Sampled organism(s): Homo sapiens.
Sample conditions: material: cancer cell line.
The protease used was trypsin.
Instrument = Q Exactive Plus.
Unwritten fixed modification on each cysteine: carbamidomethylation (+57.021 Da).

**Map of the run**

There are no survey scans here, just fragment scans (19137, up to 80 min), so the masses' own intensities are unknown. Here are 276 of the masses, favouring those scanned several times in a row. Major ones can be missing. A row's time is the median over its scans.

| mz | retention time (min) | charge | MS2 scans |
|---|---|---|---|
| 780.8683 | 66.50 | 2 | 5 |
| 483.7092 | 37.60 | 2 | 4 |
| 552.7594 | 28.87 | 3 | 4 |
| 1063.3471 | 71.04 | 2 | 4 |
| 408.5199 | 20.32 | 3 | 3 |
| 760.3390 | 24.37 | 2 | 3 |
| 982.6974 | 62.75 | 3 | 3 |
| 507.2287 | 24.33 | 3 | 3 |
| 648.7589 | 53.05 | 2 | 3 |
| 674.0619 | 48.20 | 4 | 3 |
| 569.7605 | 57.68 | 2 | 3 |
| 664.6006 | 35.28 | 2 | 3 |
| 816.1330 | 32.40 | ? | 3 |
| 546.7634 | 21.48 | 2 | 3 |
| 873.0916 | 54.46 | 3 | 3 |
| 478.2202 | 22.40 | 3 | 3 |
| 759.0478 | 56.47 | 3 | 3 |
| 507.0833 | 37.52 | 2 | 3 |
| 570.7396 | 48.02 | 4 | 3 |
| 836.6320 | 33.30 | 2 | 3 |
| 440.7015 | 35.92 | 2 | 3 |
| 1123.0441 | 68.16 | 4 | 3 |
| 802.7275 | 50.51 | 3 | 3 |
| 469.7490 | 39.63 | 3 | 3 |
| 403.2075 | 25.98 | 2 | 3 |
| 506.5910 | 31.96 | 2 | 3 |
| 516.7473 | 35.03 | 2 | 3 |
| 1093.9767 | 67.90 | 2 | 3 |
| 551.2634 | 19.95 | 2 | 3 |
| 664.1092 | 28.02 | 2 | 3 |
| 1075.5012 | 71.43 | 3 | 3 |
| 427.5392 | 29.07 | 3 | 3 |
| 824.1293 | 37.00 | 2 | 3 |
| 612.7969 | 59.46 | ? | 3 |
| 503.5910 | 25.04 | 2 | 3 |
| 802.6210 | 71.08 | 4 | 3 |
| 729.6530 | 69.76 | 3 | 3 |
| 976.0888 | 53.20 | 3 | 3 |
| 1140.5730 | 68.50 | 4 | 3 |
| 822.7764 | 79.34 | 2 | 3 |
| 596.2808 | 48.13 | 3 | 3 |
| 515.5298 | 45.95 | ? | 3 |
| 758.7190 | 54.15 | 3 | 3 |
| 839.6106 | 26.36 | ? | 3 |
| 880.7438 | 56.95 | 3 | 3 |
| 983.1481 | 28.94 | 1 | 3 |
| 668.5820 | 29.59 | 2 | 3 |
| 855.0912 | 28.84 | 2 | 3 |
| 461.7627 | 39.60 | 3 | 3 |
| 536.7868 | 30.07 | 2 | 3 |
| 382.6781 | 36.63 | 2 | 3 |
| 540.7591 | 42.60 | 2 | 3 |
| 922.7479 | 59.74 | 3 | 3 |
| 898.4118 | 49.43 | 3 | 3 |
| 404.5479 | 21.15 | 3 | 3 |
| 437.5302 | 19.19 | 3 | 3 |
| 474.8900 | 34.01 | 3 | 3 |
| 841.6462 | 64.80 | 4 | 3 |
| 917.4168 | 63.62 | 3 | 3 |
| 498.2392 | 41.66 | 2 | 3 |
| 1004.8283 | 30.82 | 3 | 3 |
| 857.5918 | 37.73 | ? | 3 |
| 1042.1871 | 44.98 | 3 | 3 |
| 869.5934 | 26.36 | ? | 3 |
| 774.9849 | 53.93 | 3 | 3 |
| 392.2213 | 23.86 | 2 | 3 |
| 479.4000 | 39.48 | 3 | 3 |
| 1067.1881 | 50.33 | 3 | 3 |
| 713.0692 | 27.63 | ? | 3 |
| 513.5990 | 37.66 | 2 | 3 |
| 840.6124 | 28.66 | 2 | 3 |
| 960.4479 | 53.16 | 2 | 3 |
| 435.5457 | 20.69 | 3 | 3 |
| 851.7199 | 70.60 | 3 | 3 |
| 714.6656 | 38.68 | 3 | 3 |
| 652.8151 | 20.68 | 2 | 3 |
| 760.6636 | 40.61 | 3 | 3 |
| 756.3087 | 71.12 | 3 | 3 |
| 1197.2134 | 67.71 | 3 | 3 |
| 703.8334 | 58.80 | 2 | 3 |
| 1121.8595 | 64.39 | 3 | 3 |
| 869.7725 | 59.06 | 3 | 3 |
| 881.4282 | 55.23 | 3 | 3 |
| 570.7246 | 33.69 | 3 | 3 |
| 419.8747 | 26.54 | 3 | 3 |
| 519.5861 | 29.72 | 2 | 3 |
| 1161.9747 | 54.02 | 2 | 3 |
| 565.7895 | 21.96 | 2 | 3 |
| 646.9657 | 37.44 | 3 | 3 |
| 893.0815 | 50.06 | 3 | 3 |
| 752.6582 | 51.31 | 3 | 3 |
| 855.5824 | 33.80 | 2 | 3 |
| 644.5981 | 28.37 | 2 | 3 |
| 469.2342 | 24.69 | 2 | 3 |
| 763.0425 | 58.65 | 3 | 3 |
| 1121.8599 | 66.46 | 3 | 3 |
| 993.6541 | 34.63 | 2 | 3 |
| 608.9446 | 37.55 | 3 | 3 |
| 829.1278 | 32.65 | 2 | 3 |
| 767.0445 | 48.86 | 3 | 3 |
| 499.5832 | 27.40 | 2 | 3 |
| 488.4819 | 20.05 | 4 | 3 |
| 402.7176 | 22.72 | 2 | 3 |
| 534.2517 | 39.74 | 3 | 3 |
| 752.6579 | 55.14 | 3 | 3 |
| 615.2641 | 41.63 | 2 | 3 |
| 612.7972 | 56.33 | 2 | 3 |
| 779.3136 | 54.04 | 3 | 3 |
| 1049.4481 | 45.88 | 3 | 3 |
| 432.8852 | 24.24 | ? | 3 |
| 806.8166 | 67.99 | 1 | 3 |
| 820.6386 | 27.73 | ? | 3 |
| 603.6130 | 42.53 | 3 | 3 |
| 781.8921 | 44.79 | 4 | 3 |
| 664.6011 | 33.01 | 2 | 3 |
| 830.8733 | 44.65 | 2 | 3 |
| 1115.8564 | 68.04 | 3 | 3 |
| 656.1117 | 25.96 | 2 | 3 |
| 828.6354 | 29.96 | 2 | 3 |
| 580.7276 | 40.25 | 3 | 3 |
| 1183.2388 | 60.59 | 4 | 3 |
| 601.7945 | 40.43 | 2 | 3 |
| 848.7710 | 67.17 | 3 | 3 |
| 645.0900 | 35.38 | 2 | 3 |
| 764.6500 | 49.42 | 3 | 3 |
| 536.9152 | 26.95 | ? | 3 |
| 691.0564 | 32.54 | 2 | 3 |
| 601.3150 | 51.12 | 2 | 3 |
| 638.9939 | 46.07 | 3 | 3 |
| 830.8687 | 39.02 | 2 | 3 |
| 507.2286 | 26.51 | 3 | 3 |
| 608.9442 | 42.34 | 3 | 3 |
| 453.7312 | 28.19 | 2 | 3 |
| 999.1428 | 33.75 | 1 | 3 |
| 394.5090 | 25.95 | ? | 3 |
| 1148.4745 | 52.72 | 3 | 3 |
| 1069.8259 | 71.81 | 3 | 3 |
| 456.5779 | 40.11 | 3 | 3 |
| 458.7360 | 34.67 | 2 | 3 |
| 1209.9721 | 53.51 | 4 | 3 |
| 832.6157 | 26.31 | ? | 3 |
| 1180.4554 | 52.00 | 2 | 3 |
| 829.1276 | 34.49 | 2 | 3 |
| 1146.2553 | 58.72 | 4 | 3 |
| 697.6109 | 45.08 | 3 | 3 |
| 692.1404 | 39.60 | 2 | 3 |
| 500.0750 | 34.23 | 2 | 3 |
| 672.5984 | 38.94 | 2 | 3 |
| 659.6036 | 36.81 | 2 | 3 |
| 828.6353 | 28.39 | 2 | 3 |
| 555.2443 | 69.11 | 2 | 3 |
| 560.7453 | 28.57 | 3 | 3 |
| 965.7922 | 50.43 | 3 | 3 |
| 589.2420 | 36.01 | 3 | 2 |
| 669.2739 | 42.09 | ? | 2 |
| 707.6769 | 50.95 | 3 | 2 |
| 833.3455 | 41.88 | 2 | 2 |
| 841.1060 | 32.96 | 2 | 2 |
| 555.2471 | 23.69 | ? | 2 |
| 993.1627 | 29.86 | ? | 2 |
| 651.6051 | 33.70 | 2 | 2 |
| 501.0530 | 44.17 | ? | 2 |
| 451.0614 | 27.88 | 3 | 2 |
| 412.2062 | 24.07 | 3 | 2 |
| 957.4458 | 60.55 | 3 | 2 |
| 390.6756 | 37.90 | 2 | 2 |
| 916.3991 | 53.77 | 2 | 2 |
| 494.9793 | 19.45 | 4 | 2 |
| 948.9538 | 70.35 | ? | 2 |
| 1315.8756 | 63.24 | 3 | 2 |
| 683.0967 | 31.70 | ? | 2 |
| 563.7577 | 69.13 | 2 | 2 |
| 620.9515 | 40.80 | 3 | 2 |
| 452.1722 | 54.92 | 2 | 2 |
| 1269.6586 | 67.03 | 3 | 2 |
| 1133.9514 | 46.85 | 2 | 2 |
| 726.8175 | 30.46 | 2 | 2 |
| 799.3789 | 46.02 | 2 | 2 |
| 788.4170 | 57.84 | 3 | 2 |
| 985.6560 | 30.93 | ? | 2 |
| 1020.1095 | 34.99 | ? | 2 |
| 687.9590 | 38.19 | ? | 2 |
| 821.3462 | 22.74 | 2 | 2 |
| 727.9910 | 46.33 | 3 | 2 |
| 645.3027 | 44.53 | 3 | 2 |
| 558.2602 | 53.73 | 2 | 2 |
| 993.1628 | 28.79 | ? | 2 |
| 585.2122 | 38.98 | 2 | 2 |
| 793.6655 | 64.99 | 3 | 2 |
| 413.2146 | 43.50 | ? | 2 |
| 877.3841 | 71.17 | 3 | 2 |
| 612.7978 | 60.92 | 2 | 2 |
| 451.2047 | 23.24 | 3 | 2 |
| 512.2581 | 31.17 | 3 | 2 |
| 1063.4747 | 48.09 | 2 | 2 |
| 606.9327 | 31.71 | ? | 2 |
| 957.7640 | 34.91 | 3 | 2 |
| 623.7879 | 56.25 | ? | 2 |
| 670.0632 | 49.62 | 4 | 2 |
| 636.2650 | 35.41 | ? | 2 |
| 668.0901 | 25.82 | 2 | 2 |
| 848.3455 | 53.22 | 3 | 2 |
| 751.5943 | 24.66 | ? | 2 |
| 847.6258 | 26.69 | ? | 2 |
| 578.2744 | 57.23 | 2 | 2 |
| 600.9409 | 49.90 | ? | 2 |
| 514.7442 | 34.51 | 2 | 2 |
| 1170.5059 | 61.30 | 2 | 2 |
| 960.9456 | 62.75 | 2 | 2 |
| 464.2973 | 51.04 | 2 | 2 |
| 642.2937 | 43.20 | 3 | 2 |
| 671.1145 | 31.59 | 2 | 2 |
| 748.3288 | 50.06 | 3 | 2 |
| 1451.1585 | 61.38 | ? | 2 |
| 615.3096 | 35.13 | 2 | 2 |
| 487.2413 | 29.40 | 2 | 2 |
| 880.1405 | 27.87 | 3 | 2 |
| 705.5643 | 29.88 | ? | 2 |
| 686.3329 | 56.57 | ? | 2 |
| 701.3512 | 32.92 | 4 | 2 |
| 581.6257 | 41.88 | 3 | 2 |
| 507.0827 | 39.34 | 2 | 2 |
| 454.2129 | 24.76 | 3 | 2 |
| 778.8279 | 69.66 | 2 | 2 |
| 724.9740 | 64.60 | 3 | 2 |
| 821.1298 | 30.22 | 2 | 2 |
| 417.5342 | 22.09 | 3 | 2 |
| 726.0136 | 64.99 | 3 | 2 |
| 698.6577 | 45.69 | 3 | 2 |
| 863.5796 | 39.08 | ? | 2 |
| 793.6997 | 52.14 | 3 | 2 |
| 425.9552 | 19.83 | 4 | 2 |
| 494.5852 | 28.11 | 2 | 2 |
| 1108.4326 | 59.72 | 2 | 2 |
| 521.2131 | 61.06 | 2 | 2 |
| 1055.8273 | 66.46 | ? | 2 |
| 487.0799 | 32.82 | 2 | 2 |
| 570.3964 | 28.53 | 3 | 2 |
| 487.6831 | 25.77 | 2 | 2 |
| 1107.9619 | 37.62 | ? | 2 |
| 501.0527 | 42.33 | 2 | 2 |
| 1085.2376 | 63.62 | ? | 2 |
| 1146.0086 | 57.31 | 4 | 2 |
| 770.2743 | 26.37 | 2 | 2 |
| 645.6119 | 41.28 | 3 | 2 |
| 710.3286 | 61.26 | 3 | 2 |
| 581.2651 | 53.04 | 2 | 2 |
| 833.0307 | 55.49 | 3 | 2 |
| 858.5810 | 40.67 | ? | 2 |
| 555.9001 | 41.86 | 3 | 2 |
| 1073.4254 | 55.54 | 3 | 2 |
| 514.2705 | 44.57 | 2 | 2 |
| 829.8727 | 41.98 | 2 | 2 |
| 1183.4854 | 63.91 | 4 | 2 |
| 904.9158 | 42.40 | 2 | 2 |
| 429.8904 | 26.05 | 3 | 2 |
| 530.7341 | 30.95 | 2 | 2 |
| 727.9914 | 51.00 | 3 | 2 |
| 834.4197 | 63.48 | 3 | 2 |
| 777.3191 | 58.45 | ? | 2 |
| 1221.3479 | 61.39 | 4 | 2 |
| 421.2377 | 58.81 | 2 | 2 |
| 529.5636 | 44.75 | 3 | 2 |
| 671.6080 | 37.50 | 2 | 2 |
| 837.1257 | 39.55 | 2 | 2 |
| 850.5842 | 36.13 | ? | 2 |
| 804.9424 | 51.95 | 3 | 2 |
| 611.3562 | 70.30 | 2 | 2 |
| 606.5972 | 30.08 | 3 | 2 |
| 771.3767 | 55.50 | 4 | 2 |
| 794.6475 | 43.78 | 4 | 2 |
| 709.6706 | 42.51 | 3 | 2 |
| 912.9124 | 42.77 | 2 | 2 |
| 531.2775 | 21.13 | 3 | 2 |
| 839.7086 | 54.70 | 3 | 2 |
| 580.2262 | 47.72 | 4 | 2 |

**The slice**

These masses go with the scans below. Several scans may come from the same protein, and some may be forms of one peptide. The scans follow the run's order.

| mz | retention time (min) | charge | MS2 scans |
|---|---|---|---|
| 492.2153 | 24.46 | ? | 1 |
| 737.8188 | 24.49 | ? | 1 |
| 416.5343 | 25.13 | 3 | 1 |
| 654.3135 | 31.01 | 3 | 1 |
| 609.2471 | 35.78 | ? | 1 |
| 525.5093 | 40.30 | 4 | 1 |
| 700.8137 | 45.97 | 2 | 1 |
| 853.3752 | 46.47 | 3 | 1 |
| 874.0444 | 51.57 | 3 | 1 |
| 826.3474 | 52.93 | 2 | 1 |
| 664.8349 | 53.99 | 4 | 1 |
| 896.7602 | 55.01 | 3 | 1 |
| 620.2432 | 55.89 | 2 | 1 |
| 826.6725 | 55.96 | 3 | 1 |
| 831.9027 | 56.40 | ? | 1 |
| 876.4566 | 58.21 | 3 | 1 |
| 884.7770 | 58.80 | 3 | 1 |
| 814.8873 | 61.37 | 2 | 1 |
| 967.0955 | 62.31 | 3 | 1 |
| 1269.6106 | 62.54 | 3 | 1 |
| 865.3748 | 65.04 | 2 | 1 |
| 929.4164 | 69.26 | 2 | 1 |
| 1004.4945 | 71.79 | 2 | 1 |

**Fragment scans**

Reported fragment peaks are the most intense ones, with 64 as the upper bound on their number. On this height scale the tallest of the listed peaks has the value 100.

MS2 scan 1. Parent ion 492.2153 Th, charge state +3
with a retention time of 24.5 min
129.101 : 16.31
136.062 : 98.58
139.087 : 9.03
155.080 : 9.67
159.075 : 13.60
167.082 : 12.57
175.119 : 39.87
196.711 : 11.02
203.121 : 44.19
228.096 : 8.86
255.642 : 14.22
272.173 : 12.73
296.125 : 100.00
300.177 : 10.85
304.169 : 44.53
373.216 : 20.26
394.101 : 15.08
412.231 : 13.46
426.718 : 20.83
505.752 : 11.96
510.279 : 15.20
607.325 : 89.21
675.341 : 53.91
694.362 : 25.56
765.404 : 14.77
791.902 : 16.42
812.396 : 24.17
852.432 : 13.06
Interpreted peaks:
296.125,b3-H3PO4
607.325,y5
304.169,y5 2+
175.119,y1
694.362,y6
426.718,y8 2+
373.216,y3
510.279,y4
394.101,b3
765.404,y7
255.642,y4 2+
159.075,internal-AS
852.432,y8
272.173,y2
167.082,b2-H3PO4
505.752,y10 2+
Rank 1: S(+79.97)PEASASASPHTPR, 0.99

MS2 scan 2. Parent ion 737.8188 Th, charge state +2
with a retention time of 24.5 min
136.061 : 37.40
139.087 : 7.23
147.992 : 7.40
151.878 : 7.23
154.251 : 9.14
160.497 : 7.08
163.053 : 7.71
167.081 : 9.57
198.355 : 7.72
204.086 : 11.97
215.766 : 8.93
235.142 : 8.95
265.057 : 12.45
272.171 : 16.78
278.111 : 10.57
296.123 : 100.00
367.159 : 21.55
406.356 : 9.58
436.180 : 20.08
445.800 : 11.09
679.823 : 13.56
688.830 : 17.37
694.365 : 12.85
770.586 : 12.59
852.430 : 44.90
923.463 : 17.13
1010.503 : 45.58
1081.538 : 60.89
Same neutral mass as scan 1, at another charge and at about the same time. Recurring here: that scan's y2, y6 and y8.
Interpreted peaks:
296.123,b3-H3PO4
1081.538,y11
1010.503,y10
852.430,y8
367.159,b4-H3PO4
688.830,prec-H3PO4 2+
923.463,y9
272.171,y2
694.365,y6
265.057,b2
167.081,b2-H3PO4
Rank 1: S(+79.97)PEASASASPHTPR, 0.99

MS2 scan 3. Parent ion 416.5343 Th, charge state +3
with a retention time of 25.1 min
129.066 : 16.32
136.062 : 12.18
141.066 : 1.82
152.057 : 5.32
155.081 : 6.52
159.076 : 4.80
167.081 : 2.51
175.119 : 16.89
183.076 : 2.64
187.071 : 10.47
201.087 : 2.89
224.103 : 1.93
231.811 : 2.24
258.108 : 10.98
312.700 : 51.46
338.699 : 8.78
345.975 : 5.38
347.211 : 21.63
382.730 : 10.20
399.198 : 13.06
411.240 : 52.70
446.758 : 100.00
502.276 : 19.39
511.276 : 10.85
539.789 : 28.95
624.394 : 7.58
Interpreted peaks:
446.758,y9-H3PO4 2+
411.240,y8-H3PO4 2+
312.700,y5 2+
539.789,y11-H3PO4 2+
347.211,y6-H3PO4 2+
175.119,y1
129.066,b2
258.108,b3
511.276,y10-H3PO4 2+
187.071,internal-GE
382.730,y7-H3PO4 2+
624.394,y5
159.076,internal-GE-CO
201.087,internal-EA
183.076,internal-EA-H2O
Rank 1: AGEAGAS(+79.97)PPVRR, 0.99

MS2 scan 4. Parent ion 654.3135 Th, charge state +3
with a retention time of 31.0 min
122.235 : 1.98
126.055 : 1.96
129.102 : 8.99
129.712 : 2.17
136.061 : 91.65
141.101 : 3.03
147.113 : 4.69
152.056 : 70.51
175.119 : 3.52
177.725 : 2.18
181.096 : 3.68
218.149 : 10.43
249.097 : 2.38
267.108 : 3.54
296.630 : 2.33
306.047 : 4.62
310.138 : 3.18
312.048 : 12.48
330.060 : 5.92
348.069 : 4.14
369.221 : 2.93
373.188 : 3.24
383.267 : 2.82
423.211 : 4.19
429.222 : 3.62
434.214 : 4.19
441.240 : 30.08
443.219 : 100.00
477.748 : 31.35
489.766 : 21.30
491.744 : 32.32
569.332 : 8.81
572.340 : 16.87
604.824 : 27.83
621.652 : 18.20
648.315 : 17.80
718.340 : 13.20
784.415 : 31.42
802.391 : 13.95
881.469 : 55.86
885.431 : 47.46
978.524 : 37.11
Interpreted peaks:
443.219,b9-H3PO4 2+
881.469,y9
885.431,b9-H3PO4
978.524,y10
491.744,b10-H3PO4 2+
784.415,y8
441.240,y9 2+
489.766,y10 2+
621.652,prec-H3PO4 3+
648.315,b6
572.340,y6
802.391,b8
718.340,b15-H3PO4 2+
218.149,y2
129.102,y1-H2O
147.113,y1
423.211,b3
267.108,b2
373.188,b7 2+
310.138,internal-PPD
249.097,b2-H2O
Rank 1: HERPAGPGT(+79.97)PPPDSGPLAK, 0.99

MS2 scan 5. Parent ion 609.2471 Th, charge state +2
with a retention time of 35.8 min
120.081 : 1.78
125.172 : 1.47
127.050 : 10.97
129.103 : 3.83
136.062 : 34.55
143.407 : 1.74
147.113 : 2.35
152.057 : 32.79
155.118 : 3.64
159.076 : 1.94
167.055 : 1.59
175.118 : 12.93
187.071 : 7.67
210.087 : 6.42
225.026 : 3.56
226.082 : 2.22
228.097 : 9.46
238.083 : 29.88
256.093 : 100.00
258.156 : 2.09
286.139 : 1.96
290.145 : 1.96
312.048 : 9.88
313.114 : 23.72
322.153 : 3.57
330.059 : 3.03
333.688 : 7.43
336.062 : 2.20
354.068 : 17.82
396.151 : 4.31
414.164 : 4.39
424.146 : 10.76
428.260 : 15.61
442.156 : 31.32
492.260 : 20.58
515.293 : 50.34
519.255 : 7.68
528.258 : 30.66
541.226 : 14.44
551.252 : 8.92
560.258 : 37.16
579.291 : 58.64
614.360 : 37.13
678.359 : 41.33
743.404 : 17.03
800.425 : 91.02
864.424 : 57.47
Interpreted peaks:
256.093,b3-H3PO4
800.425,y8-CH4SO
579.291,y5
864.424,y8
515.293,y5-CH4SO
678.359,y6
560.258,prec-H3PO4 2+
614.360,y6-CH4SO
442.156,b5-H3PO4
313.114,b4-H3PO4
492.260,y4
354.068,b3
743.404,y7-CH4SO
428.260,y4-CH4SO
541.226,b6-H3PO4
175.118,y1
127.050,b2-H3PO4
187.071,internal-GE
322.153,y2
225.026,b2
336.062,b3-H2O
258.156,y2-CH4SO
286.139,internal-GEV
290.145,y5 2+
159.076,internal-GE-CO
Rank 1: S(+79.97)GEGEVSGLM(+15.99)R, 0.99

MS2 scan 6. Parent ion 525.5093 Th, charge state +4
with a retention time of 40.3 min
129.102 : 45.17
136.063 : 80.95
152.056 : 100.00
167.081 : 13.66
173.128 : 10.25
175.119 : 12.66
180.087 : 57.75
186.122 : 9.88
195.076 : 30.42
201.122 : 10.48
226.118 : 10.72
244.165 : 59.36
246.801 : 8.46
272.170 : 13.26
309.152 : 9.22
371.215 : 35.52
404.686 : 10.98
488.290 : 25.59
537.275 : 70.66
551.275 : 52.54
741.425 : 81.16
Interpreted peaks:
244.165,y2
551.275,b10 2+
129.102,y1-H2O
404.686,b7 2+
186.122,b2
Rank 1: KGS(+79.97)DALRPPVPQGEDEVPK, 0.60

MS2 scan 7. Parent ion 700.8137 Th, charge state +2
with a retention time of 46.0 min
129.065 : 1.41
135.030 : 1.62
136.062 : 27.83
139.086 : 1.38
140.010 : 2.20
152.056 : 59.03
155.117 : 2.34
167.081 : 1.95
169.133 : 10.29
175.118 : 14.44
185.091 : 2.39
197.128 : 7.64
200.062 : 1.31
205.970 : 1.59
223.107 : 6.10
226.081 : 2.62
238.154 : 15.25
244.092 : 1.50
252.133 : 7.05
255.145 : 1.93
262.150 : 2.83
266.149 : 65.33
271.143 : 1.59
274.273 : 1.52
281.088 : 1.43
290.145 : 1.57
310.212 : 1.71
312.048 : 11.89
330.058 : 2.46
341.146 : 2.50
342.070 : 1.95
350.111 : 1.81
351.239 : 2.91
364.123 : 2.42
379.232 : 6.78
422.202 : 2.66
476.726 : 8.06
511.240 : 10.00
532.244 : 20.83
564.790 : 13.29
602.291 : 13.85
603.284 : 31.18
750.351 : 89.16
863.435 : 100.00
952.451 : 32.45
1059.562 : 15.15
Interpreted peaks:
863.435,y8
750.351,y7
603.284,y6
532.244,y5
1059.562,y10
175.118,y1
564.790,y11-H3PO4 2+
169.133,internal-PV-CO
197.128,internal-PV
341.146,b4-H3PO4
364.123,internal-S(+79.97)PV
342.070,b3
310.212,internal-PVI
290.145,y2
244.092,b3-H3PO4
129.065,internal-AG
Rank 1: SSS(+79.97)PVIFAGGQDR, 0.95

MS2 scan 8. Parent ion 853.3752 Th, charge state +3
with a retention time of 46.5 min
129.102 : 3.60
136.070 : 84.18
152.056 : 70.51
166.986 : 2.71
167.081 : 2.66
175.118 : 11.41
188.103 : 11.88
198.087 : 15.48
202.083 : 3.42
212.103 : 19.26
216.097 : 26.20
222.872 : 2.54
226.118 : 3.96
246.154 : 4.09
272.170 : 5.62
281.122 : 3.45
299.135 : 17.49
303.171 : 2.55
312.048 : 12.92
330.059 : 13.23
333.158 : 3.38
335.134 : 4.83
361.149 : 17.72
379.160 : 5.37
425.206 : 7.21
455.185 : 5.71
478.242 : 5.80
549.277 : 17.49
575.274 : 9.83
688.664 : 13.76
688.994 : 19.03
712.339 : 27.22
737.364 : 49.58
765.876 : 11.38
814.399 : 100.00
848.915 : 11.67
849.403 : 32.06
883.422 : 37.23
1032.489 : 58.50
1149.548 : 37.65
Interpreted peaks:
814.399,y17 2+
737.364,y15 2+
1149.548,y11
849.403,y7
712.339,y6
216.097,b2
212.103,internal-PN
361.149,b3-H2O
299.135,internal-PNS
549.277,y5
198.087,b2-H2O
188.103,a2
848.915,y18-H3PO4 2+
175.118,y1
765.876,y16 2+
575.274,y11 2+
425.206,y7 2+
478.242,y4
379.160,b3
246.154,y2
281.122,internal-PNS-H2O
202.083,internal-NS
Rank 1: NTYPNSSS(+79.97)PGPGGLGGSVHYATMAR, 0.90

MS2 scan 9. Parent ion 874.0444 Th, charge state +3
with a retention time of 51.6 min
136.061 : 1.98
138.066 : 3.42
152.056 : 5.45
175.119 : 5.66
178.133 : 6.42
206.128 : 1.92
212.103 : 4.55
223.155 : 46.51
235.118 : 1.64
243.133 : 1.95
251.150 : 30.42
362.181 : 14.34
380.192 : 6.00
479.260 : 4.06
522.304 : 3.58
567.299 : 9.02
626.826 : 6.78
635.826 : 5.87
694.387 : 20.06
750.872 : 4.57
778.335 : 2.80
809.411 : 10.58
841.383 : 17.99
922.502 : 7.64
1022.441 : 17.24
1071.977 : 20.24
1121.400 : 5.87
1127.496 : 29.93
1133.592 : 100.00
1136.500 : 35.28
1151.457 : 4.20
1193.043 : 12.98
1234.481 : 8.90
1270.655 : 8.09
Interpreted peaks:
1133.592,y10
223.155,a2
1136.500,y20-H3PO4 2+
251.150,b2
1071.977,y19-H3PO4 2+
694.387,y6
841.383,prec-H3PO4 3+
1022.441,y18-H3PO4 2+
362.181,b3-H2O
1193.043,y21-H3PO4 2+
809.411,y7
567.299,y10 2+
1270.655,y11
922.502,y8
626.826,y11-H2O 2+
380.192,b3
635.826,y11 2+
175.119,y1
750.872,y13 2+
212.103,internal-PN
1151.457,b10-H3PO4
479.260,b4
522.304,y4
778.335,b7-H3PO4
243.133,internal-IE
235.118,internal-HP
Rank 1: HIEVS(+79.97)DDEDETHPNIDTASLFR, 0.99

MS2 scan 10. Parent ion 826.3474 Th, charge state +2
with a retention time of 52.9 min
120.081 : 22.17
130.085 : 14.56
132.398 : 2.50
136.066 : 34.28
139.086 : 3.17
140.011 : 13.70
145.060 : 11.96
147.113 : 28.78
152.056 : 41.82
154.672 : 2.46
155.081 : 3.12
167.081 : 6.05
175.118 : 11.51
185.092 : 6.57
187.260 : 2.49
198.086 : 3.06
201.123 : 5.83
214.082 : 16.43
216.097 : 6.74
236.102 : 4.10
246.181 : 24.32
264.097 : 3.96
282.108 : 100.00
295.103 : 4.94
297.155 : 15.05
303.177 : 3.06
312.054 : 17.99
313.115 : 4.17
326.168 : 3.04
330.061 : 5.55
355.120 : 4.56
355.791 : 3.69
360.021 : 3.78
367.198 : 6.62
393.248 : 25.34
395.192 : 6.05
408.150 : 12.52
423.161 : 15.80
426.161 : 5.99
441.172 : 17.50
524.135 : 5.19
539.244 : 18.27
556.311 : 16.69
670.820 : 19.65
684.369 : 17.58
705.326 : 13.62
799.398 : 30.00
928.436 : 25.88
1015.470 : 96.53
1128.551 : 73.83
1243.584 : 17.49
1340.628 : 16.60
Interpreted peaks:
1015.470,y8
1128.551,y9
799.398,y6
147.113,y1
928.436,y7
393.248,y3
246.181,y2
120.081,immonium F
670.820,y11 2+
539.244,b6-H3PO4
312.054,b3
684.369,y5
1243.584,y10
556.311,y4
1340.628,y11
214.082,b3-H3PO4
130.085,y1-NH3
705.326,y12-H3PO4 2+
145.060,b2
426.161,b5-H3PO4
201.123,internal-LS
524.135,b5
326.168,internal-PDL
Rank 1: SGS(+79.97)PDLSEDQYFVK, 0.99

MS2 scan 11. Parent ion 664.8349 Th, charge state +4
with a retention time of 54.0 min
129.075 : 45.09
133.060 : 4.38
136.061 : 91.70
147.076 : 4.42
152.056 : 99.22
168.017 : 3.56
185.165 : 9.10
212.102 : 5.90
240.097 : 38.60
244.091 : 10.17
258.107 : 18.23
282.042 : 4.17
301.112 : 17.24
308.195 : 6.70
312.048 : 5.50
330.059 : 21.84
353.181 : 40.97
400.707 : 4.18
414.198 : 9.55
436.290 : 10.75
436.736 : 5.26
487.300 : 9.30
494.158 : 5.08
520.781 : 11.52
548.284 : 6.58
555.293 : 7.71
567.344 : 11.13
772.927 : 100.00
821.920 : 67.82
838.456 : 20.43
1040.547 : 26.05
Interpreted peaks:
772.927,y14-H3PO4 2+
821.920,y14 2+
353.181,b3-H2O
240.097,b2-H2O
1040.547,y9
838.456,y15-H3PO4 2+
258.107,b2
301.112,internal-DQG
520.781,y9 2+
436.290,internal-PPLK
244.091,internal-DQ
414.198,internal-DQGI
555.293,y10-H3PO4 2+
308.195,internal-PPL
548.284,y14 3+
436.736,y7 2+
Rank 1: EQLVDQGIMPPLKS(+79.97)PAAFHEQIK, 0.90

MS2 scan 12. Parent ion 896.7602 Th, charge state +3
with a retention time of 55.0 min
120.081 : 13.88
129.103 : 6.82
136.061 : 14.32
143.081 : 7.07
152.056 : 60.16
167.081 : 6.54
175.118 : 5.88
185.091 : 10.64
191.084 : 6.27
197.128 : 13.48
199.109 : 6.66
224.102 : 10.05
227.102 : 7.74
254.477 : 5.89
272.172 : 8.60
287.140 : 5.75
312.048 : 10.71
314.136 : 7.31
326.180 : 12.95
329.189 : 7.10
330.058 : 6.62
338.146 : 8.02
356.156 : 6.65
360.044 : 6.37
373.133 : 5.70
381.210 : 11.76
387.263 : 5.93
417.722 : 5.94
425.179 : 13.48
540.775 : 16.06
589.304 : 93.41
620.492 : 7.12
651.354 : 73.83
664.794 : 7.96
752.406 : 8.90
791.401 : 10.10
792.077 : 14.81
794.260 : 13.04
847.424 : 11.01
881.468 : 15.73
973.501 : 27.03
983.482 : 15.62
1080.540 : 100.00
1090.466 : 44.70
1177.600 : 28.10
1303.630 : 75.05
Interpreted peaks:
1080.540,y11
589.304,y12 2+
1303.630,y14-H3PO4
651.354,y6
1177.600,y12
973.501,y20-H3PO4 2+
540.775,y11 2+
983.482,y10
120.081,immonium F
197.128,internal-PV
326.180,y6 2+
381.210,internal-PSPV
185.091,internal-SP
752.406,y7
272.172,y2
329.189,y3
199.109,internal-TP
356.156,b5-H2O
167.081,internal-SP-H2O
175.118,y1
287.140,b4
Rank 1: AGGTSSPSPVVFTVGS(+79.97)PPSGSTPPQGPR, 0.85

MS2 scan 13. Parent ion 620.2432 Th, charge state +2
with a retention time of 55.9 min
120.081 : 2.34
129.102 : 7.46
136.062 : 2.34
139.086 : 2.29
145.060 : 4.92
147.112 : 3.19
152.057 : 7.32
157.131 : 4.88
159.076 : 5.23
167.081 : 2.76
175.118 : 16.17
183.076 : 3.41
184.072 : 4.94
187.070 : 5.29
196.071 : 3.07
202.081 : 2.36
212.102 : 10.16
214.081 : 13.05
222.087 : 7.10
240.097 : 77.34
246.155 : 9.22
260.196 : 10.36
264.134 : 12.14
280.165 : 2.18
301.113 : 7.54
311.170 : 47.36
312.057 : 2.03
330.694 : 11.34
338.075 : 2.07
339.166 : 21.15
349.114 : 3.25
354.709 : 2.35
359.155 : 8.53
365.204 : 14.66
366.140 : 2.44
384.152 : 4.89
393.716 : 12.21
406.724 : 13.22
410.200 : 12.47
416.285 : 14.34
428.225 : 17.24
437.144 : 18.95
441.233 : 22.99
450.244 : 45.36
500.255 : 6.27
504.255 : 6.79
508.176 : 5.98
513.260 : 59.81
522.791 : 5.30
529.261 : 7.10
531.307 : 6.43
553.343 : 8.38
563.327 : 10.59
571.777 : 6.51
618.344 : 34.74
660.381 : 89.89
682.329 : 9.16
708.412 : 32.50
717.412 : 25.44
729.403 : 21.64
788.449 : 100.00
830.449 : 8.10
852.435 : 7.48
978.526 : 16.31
Interpreted peaks:
660.381,y6
450.244,y4
729.403,y7-H3PO4
175.118,y1
365.204,y7-H3PO4 2+
214.081,b3-H3PO4
330.694,y6 2+
563.327,y5
246.155,y2
830.449,y8-H3PO4
145.060,b2
120.081,immonium F
312.057,b3
Rank 1: SGS(+79.97)TS(+79.97)PLGFAR, 0.90; else S(+79.97)GSTS(+79.97)PLGFAR, 0.05
These differ only in where the modification sits.

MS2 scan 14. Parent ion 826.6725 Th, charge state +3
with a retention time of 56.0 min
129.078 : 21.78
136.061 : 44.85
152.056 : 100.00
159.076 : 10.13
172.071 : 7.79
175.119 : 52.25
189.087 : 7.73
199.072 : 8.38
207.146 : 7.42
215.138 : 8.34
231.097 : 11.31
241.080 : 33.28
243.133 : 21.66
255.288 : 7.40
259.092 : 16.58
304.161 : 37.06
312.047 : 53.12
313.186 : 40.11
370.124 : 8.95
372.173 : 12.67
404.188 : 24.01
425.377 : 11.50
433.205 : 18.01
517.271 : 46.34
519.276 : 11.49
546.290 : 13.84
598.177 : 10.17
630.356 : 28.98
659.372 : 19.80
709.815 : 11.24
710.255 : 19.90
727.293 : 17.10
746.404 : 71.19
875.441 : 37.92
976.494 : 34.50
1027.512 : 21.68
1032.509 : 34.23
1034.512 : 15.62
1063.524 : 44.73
Interpreted peaks:
746.404,y6
175.119,y1
1063.524,y9
875.441,y7
304.161,y2
976.494,y8
659.372,y5
433.205,y3
727.293,b7-H3PO4
546.290,y4
372.173,internal-LEE
Rank 1: GS(+79.97)DEENLDSETSASTESLLEER, 0.45; else GSDEENLDSETS(+79.97)ASTESLLEER, 0.15; else GSDEENLDSET(+79.97)SASTESLLEER, 0.15; else GSDEENLDS(+79.97)ETSASTESLLEER, 0.10
These differ only in where the modification sits.

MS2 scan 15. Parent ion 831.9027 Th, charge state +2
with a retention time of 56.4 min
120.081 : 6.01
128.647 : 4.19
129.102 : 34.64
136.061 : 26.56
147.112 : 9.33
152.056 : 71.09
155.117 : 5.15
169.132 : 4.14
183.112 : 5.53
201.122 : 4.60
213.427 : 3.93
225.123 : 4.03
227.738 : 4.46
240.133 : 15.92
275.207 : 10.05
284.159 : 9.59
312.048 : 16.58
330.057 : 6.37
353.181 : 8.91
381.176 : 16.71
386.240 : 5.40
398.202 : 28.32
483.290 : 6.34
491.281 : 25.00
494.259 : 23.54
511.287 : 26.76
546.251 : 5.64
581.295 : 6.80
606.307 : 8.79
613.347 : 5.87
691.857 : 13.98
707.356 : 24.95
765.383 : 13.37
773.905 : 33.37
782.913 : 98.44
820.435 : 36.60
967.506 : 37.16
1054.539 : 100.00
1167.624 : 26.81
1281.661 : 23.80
Interpreted peaks:
1054.539,y9
782.913,prec-H3PO4 2+
967.506,y8
820.435,y7
129.102,y1-H2O
398.202,b4-H3PO4
1167.624,y10
511.287,b5-H3PO4
491.281,y4
707.356,y6
1281.661,y11
691.857,y12 2+
275.207,y2
284.159,b3-H3PO4
147.112,y1
606.307,y5
120.081,immonium F
183.112,b2-H3PO4
386.240,y3-H2O
201.122,internal-LS
Rank 1: S(+79.97)LTNLSFLTDSEKK, 0.90; else SLT(+79.97)NLSFLTDSEKK, 0.05
These differ only in where the modification sits.

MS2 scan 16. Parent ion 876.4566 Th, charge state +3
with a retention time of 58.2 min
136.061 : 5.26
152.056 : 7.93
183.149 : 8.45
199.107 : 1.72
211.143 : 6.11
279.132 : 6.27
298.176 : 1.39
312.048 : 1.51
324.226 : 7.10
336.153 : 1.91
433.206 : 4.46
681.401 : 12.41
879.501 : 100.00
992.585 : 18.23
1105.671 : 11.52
Interpreted peaks:
879.501,y9
992.585,y10
681.401,y7
1105.671,y11
183.149,internal-PI-CO
324.226,internal-PIL
211.143,internal-PI
199.107,internal-PT
298.176,internal-TPV
Rank 1: VRASLDSAGGSGSS(+79.97)PILLPTPVVGGPR, 0.30; else VRAS(+79.97)LDSAGGSGSSPILLPTPVVGGPR, 0.10; else VRASLDS(+79.97)AGGSGSSPILLPTPVVGGPR, 0.05; else VRASLDSAGGSGS(+79.97)SPILLPTPVVGGPR, 0.05
These differ only in where the modification sits.

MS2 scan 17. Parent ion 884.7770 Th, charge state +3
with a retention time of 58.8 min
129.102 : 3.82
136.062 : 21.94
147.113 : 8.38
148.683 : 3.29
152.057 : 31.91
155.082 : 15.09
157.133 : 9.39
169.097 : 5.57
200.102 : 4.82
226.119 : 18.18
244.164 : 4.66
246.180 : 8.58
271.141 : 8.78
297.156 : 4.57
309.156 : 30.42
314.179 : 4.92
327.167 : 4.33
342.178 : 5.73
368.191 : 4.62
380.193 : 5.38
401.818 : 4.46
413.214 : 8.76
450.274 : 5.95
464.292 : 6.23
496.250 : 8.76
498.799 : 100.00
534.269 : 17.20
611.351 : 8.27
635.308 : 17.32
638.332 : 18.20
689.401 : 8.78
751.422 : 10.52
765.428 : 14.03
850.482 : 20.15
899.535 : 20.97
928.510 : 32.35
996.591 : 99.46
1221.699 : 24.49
Interpreted peaks:
498.799,y10 2+
996.591,y10
928.510,y21-H3PO4 2+
1221.699,y13
899.535,y9
226.119,internal-QP
155.082,internal-PG
765.428,y17-H3PO4 2+
271.141,b4
689.401,y7
413.214,b6
496.250,b7-H2O
246.180,y2
147.113,y1
611.351,y13 2+
450.274,y9 2+
342.178,b5
169.097,internal-AP
200.102,b3
297.156,internal-APAG
327.167,internal-PGTA
129.102,y1-H2O
Rank 1: GAAAAATGQPGTAPAGT(+79.97)PGAPPLAGMAIVK, 0.85

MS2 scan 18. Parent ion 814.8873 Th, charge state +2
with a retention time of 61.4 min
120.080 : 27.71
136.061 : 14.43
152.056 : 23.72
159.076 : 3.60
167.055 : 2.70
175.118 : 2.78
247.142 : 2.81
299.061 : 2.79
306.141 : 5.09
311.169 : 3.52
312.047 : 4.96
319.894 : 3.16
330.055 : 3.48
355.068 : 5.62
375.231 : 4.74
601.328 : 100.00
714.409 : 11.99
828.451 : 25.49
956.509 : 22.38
Interpreted peaks:
601.328,y5
120.080,immonium F
828.451,y7
956.509,y8
714.409,y6
306.141,b3
375.231,y3
159.076,b2
175.118,y1
Rank 1: SAFS(+79.97)SLQNIPESLR, 0.55; else SAFSS(+79.97)LQNIPESLR, 0.45
These differ only in where the modification sits.

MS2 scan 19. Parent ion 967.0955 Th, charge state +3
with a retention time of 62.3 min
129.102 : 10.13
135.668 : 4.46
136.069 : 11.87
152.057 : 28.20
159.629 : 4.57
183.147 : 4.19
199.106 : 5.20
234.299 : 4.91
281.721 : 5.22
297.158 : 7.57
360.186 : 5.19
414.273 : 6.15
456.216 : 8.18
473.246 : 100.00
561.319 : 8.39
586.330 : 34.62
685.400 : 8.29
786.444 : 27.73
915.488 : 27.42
Interpreted peaks:
473.246,y4
586.330,y5
786.444,y7
915.488,y8
685.400,y6
456.216,y4-NH3
Rank 1: MPLVEQS(+79.97)PEDSEGQDYVETVIPSNR, 0.40; else MPLVEQSPEDS(+79.97)EGQDYVETVIPSNR, 0.10; else MPLVEQSPEDSEGQDY(+79.97)VETVIPSNR, 0.05
These differ only in where the modification sits.

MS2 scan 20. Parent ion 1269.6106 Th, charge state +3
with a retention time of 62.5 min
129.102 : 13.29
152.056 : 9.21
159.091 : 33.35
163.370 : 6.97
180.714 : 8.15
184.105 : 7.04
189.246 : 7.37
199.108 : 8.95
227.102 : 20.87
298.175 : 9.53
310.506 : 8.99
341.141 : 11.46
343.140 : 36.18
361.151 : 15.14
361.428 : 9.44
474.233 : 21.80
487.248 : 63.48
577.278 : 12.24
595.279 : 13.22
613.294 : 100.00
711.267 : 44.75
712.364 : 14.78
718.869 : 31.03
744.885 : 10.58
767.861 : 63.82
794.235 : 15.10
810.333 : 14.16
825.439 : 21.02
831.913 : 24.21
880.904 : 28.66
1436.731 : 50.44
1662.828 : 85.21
Interpreted peaks:
613.294,y6-H3PO4
1662.828,y16-H3PO4
767.861,y14 2+
487.248,y4
1436.731,y14-H3PO4
711.267,y6
343.140,b3-H2O
159.091,immonium W
718.869,y14-H3PO4 2+
880.904,y16 2+
831.913,y16-H3PO4 2+
474.233,b4
825.439,y8-H3PO4
227.102,internal-PE
361.151,b3
712.364,y7-H3PO4
810.333,y7
129.102,y1-H2O
341.141,internal-PQD
744.885,b14 2+
298.175,internal-PLS
199.108,internal-PE-CO
Rank 1: SSWLMTSKPSALAQETSLGAPEPLSGEQLVGS(+79.97)PQDK, 0.90

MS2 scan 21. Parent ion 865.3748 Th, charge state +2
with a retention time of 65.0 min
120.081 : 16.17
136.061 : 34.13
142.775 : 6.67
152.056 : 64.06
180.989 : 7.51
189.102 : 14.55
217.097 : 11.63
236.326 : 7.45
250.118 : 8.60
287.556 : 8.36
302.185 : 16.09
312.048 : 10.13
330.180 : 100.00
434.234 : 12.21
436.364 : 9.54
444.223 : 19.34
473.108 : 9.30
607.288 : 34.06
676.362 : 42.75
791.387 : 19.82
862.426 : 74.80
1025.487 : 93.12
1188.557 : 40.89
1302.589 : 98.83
Interpreted peaks:
330.180,b3-H3PO4
1302.589,y11
1025.487,y9
862.426,y8
676.362,y6
1188.557,y10
607.288,b5-H3PO4
791.387,y7
444.223,b4-H3PO4
120.081,immonium F
434.234,y4
217.097,b2-H3PO4
Rank 1: S(+79.97)FLNYYADLETSAR, 0.99

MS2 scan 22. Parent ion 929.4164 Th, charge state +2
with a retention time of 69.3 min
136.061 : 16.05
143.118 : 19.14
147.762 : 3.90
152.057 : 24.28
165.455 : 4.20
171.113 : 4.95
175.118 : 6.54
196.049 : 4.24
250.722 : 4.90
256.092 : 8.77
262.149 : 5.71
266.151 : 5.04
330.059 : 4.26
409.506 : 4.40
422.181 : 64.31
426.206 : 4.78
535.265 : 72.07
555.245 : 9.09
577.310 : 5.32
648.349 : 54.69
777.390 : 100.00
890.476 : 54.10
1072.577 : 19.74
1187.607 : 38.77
Interpreted peaks:
777.390,y6
535.265,y4
422.181,y3
648.349,y5
890.476,y7
1187.607,y10-H3PO4
1072.577,y9-H3PO4
143.118,a2
555.245,b6-H2O
175.118,y1
262.149,y2
171.113,b2
Rank 1: GLGTDEDS(+79.97)LIEIICSR, 0.99

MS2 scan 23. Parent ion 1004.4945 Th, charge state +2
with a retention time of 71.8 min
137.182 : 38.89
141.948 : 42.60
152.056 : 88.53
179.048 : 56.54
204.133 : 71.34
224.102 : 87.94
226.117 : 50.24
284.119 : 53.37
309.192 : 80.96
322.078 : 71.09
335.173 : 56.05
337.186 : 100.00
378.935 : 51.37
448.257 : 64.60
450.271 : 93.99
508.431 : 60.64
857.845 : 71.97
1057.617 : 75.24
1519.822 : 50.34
Interpreted peaks:
337.186,b4-H3PO4
450.271,b5-H3PO4
224.102,b3-H3PO4
204.133,y2
322.078,b3
448.257,y4
335.173,y3
226.117,internal-PQ
Rank 1: S(+79.97)PGLLSSDNPQLSALLMGK, 0.90

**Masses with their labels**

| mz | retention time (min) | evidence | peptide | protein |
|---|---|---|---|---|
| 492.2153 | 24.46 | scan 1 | S(+79.97)PEASASASPHTPR | SHROOM3 |
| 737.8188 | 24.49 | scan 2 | S(+79.97)PEASASASPHTPR | SHROOM3 |
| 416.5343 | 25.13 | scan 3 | AGEAGAS(+79.97)PPVRR | SNTB2 |
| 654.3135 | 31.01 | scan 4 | HERPAGPGT(+79.97)PPPDSGPLAK | EIF2AK4 |
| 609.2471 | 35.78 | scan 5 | S(+79.97)GEGEVSGLM(+15.99)R | TRIM28 |
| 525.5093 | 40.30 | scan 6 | KGS(+79.97)DALRPPVPQGEDEVPK (uncertain) | EHBP1L1, if the peptide is right |
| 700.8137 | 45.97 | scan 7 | SSS(+79.97)PVIFAGGQDR | PCBP2 |
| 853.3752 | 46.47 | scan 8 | NTYPNSSS(+79.97)PGPGGLGGSVHYATMAR | DOCK7 |
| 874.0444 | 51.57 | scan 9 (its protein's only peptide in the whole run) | HIEVS(+79.97)DDEDETHPNIDTASLFR | CDC37 (rests on one peptide) |
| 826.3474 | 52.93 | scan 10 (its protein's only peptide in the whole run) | SGS(+79.97)PDLSEDQYFVK | GAREM1 (rests on one peptide) |
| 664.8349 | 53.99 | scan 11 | EQLVDQGIMPPLKS(+79.97)PAAFHEQIK | MRTFB |
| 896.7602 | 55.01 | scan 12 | AGGTSSPSPVVFTVGS(+79.97)PPSGSTPPQGPR | ULK1 |
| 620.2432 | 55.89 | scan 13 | SGS(+79.97)TS(+79.97)PLGFAR (site uncertain) | ULK1 |
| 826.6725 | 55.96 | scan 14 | GS(+79.97)DEENLDSETSASTESLLEER (site uncertain) | MYO9B |
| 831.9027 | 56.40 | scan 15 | S(+79.97)LTNLSFLTDSEKK (site uncertain) | NAV1 |
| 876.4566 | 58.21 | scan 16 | VRASLDSAGGSGSS(+79.97)PILLPTPVVGGPR (only a guess) | RTKN, if the peptide is right |
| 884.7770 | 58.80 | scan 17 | GAAAAATGQPGTAPAGT(+79.97)PGAPPLAGMAIVK | TRIM28 |
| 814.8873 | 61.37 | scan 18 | SAFS(+79.97)SLQNIPESLR (site uncertain) | SHROOM3 |
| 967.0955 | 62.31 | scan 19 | MPLVEQS(+79.97)PEDSEGQDYVETVIPSNR (only a guess) | EIF2AK4, if the peptide is right |
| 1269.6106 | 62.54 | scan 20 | SSWLMTSKPSALAQETSLGAPEPLSGEQLVGS(+79.97)PQDK | ERCC6L |
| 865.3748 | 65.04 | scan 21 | S(+79.97)FLNYYADLETSAR | APBB2 |
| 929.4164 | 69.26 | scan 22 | GLGTDEDS(+79.97)LIEIICSR | ANXA2 (or a close relative) |
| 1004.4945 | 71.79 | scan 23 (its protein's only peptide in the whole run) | S(+79.97)PGLLSSDNPQLSALLMGK | KDM6A (rests on one peptide) |

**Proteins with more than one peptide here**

- Scans 1, 2 and 18: 2 peptides of Protein Shroom3 (SHROOM3, Q8TF72). These scans cover residues 660-673 and 970-983 of its 1996 residues.
- Scans 5 and 17: 2 peptides of Transcription intermediary factor 1-beta (TRIM28, Q13263). These scans cover residues 473-483 and 525-554 of its 835 residues.
- Scans 12 and 13: 2 peptides of Serine/threonine-protein kinase ULK1 (ULK1, O75385). These scans cover residues 465-475 and 743-770 of its 1050 residues.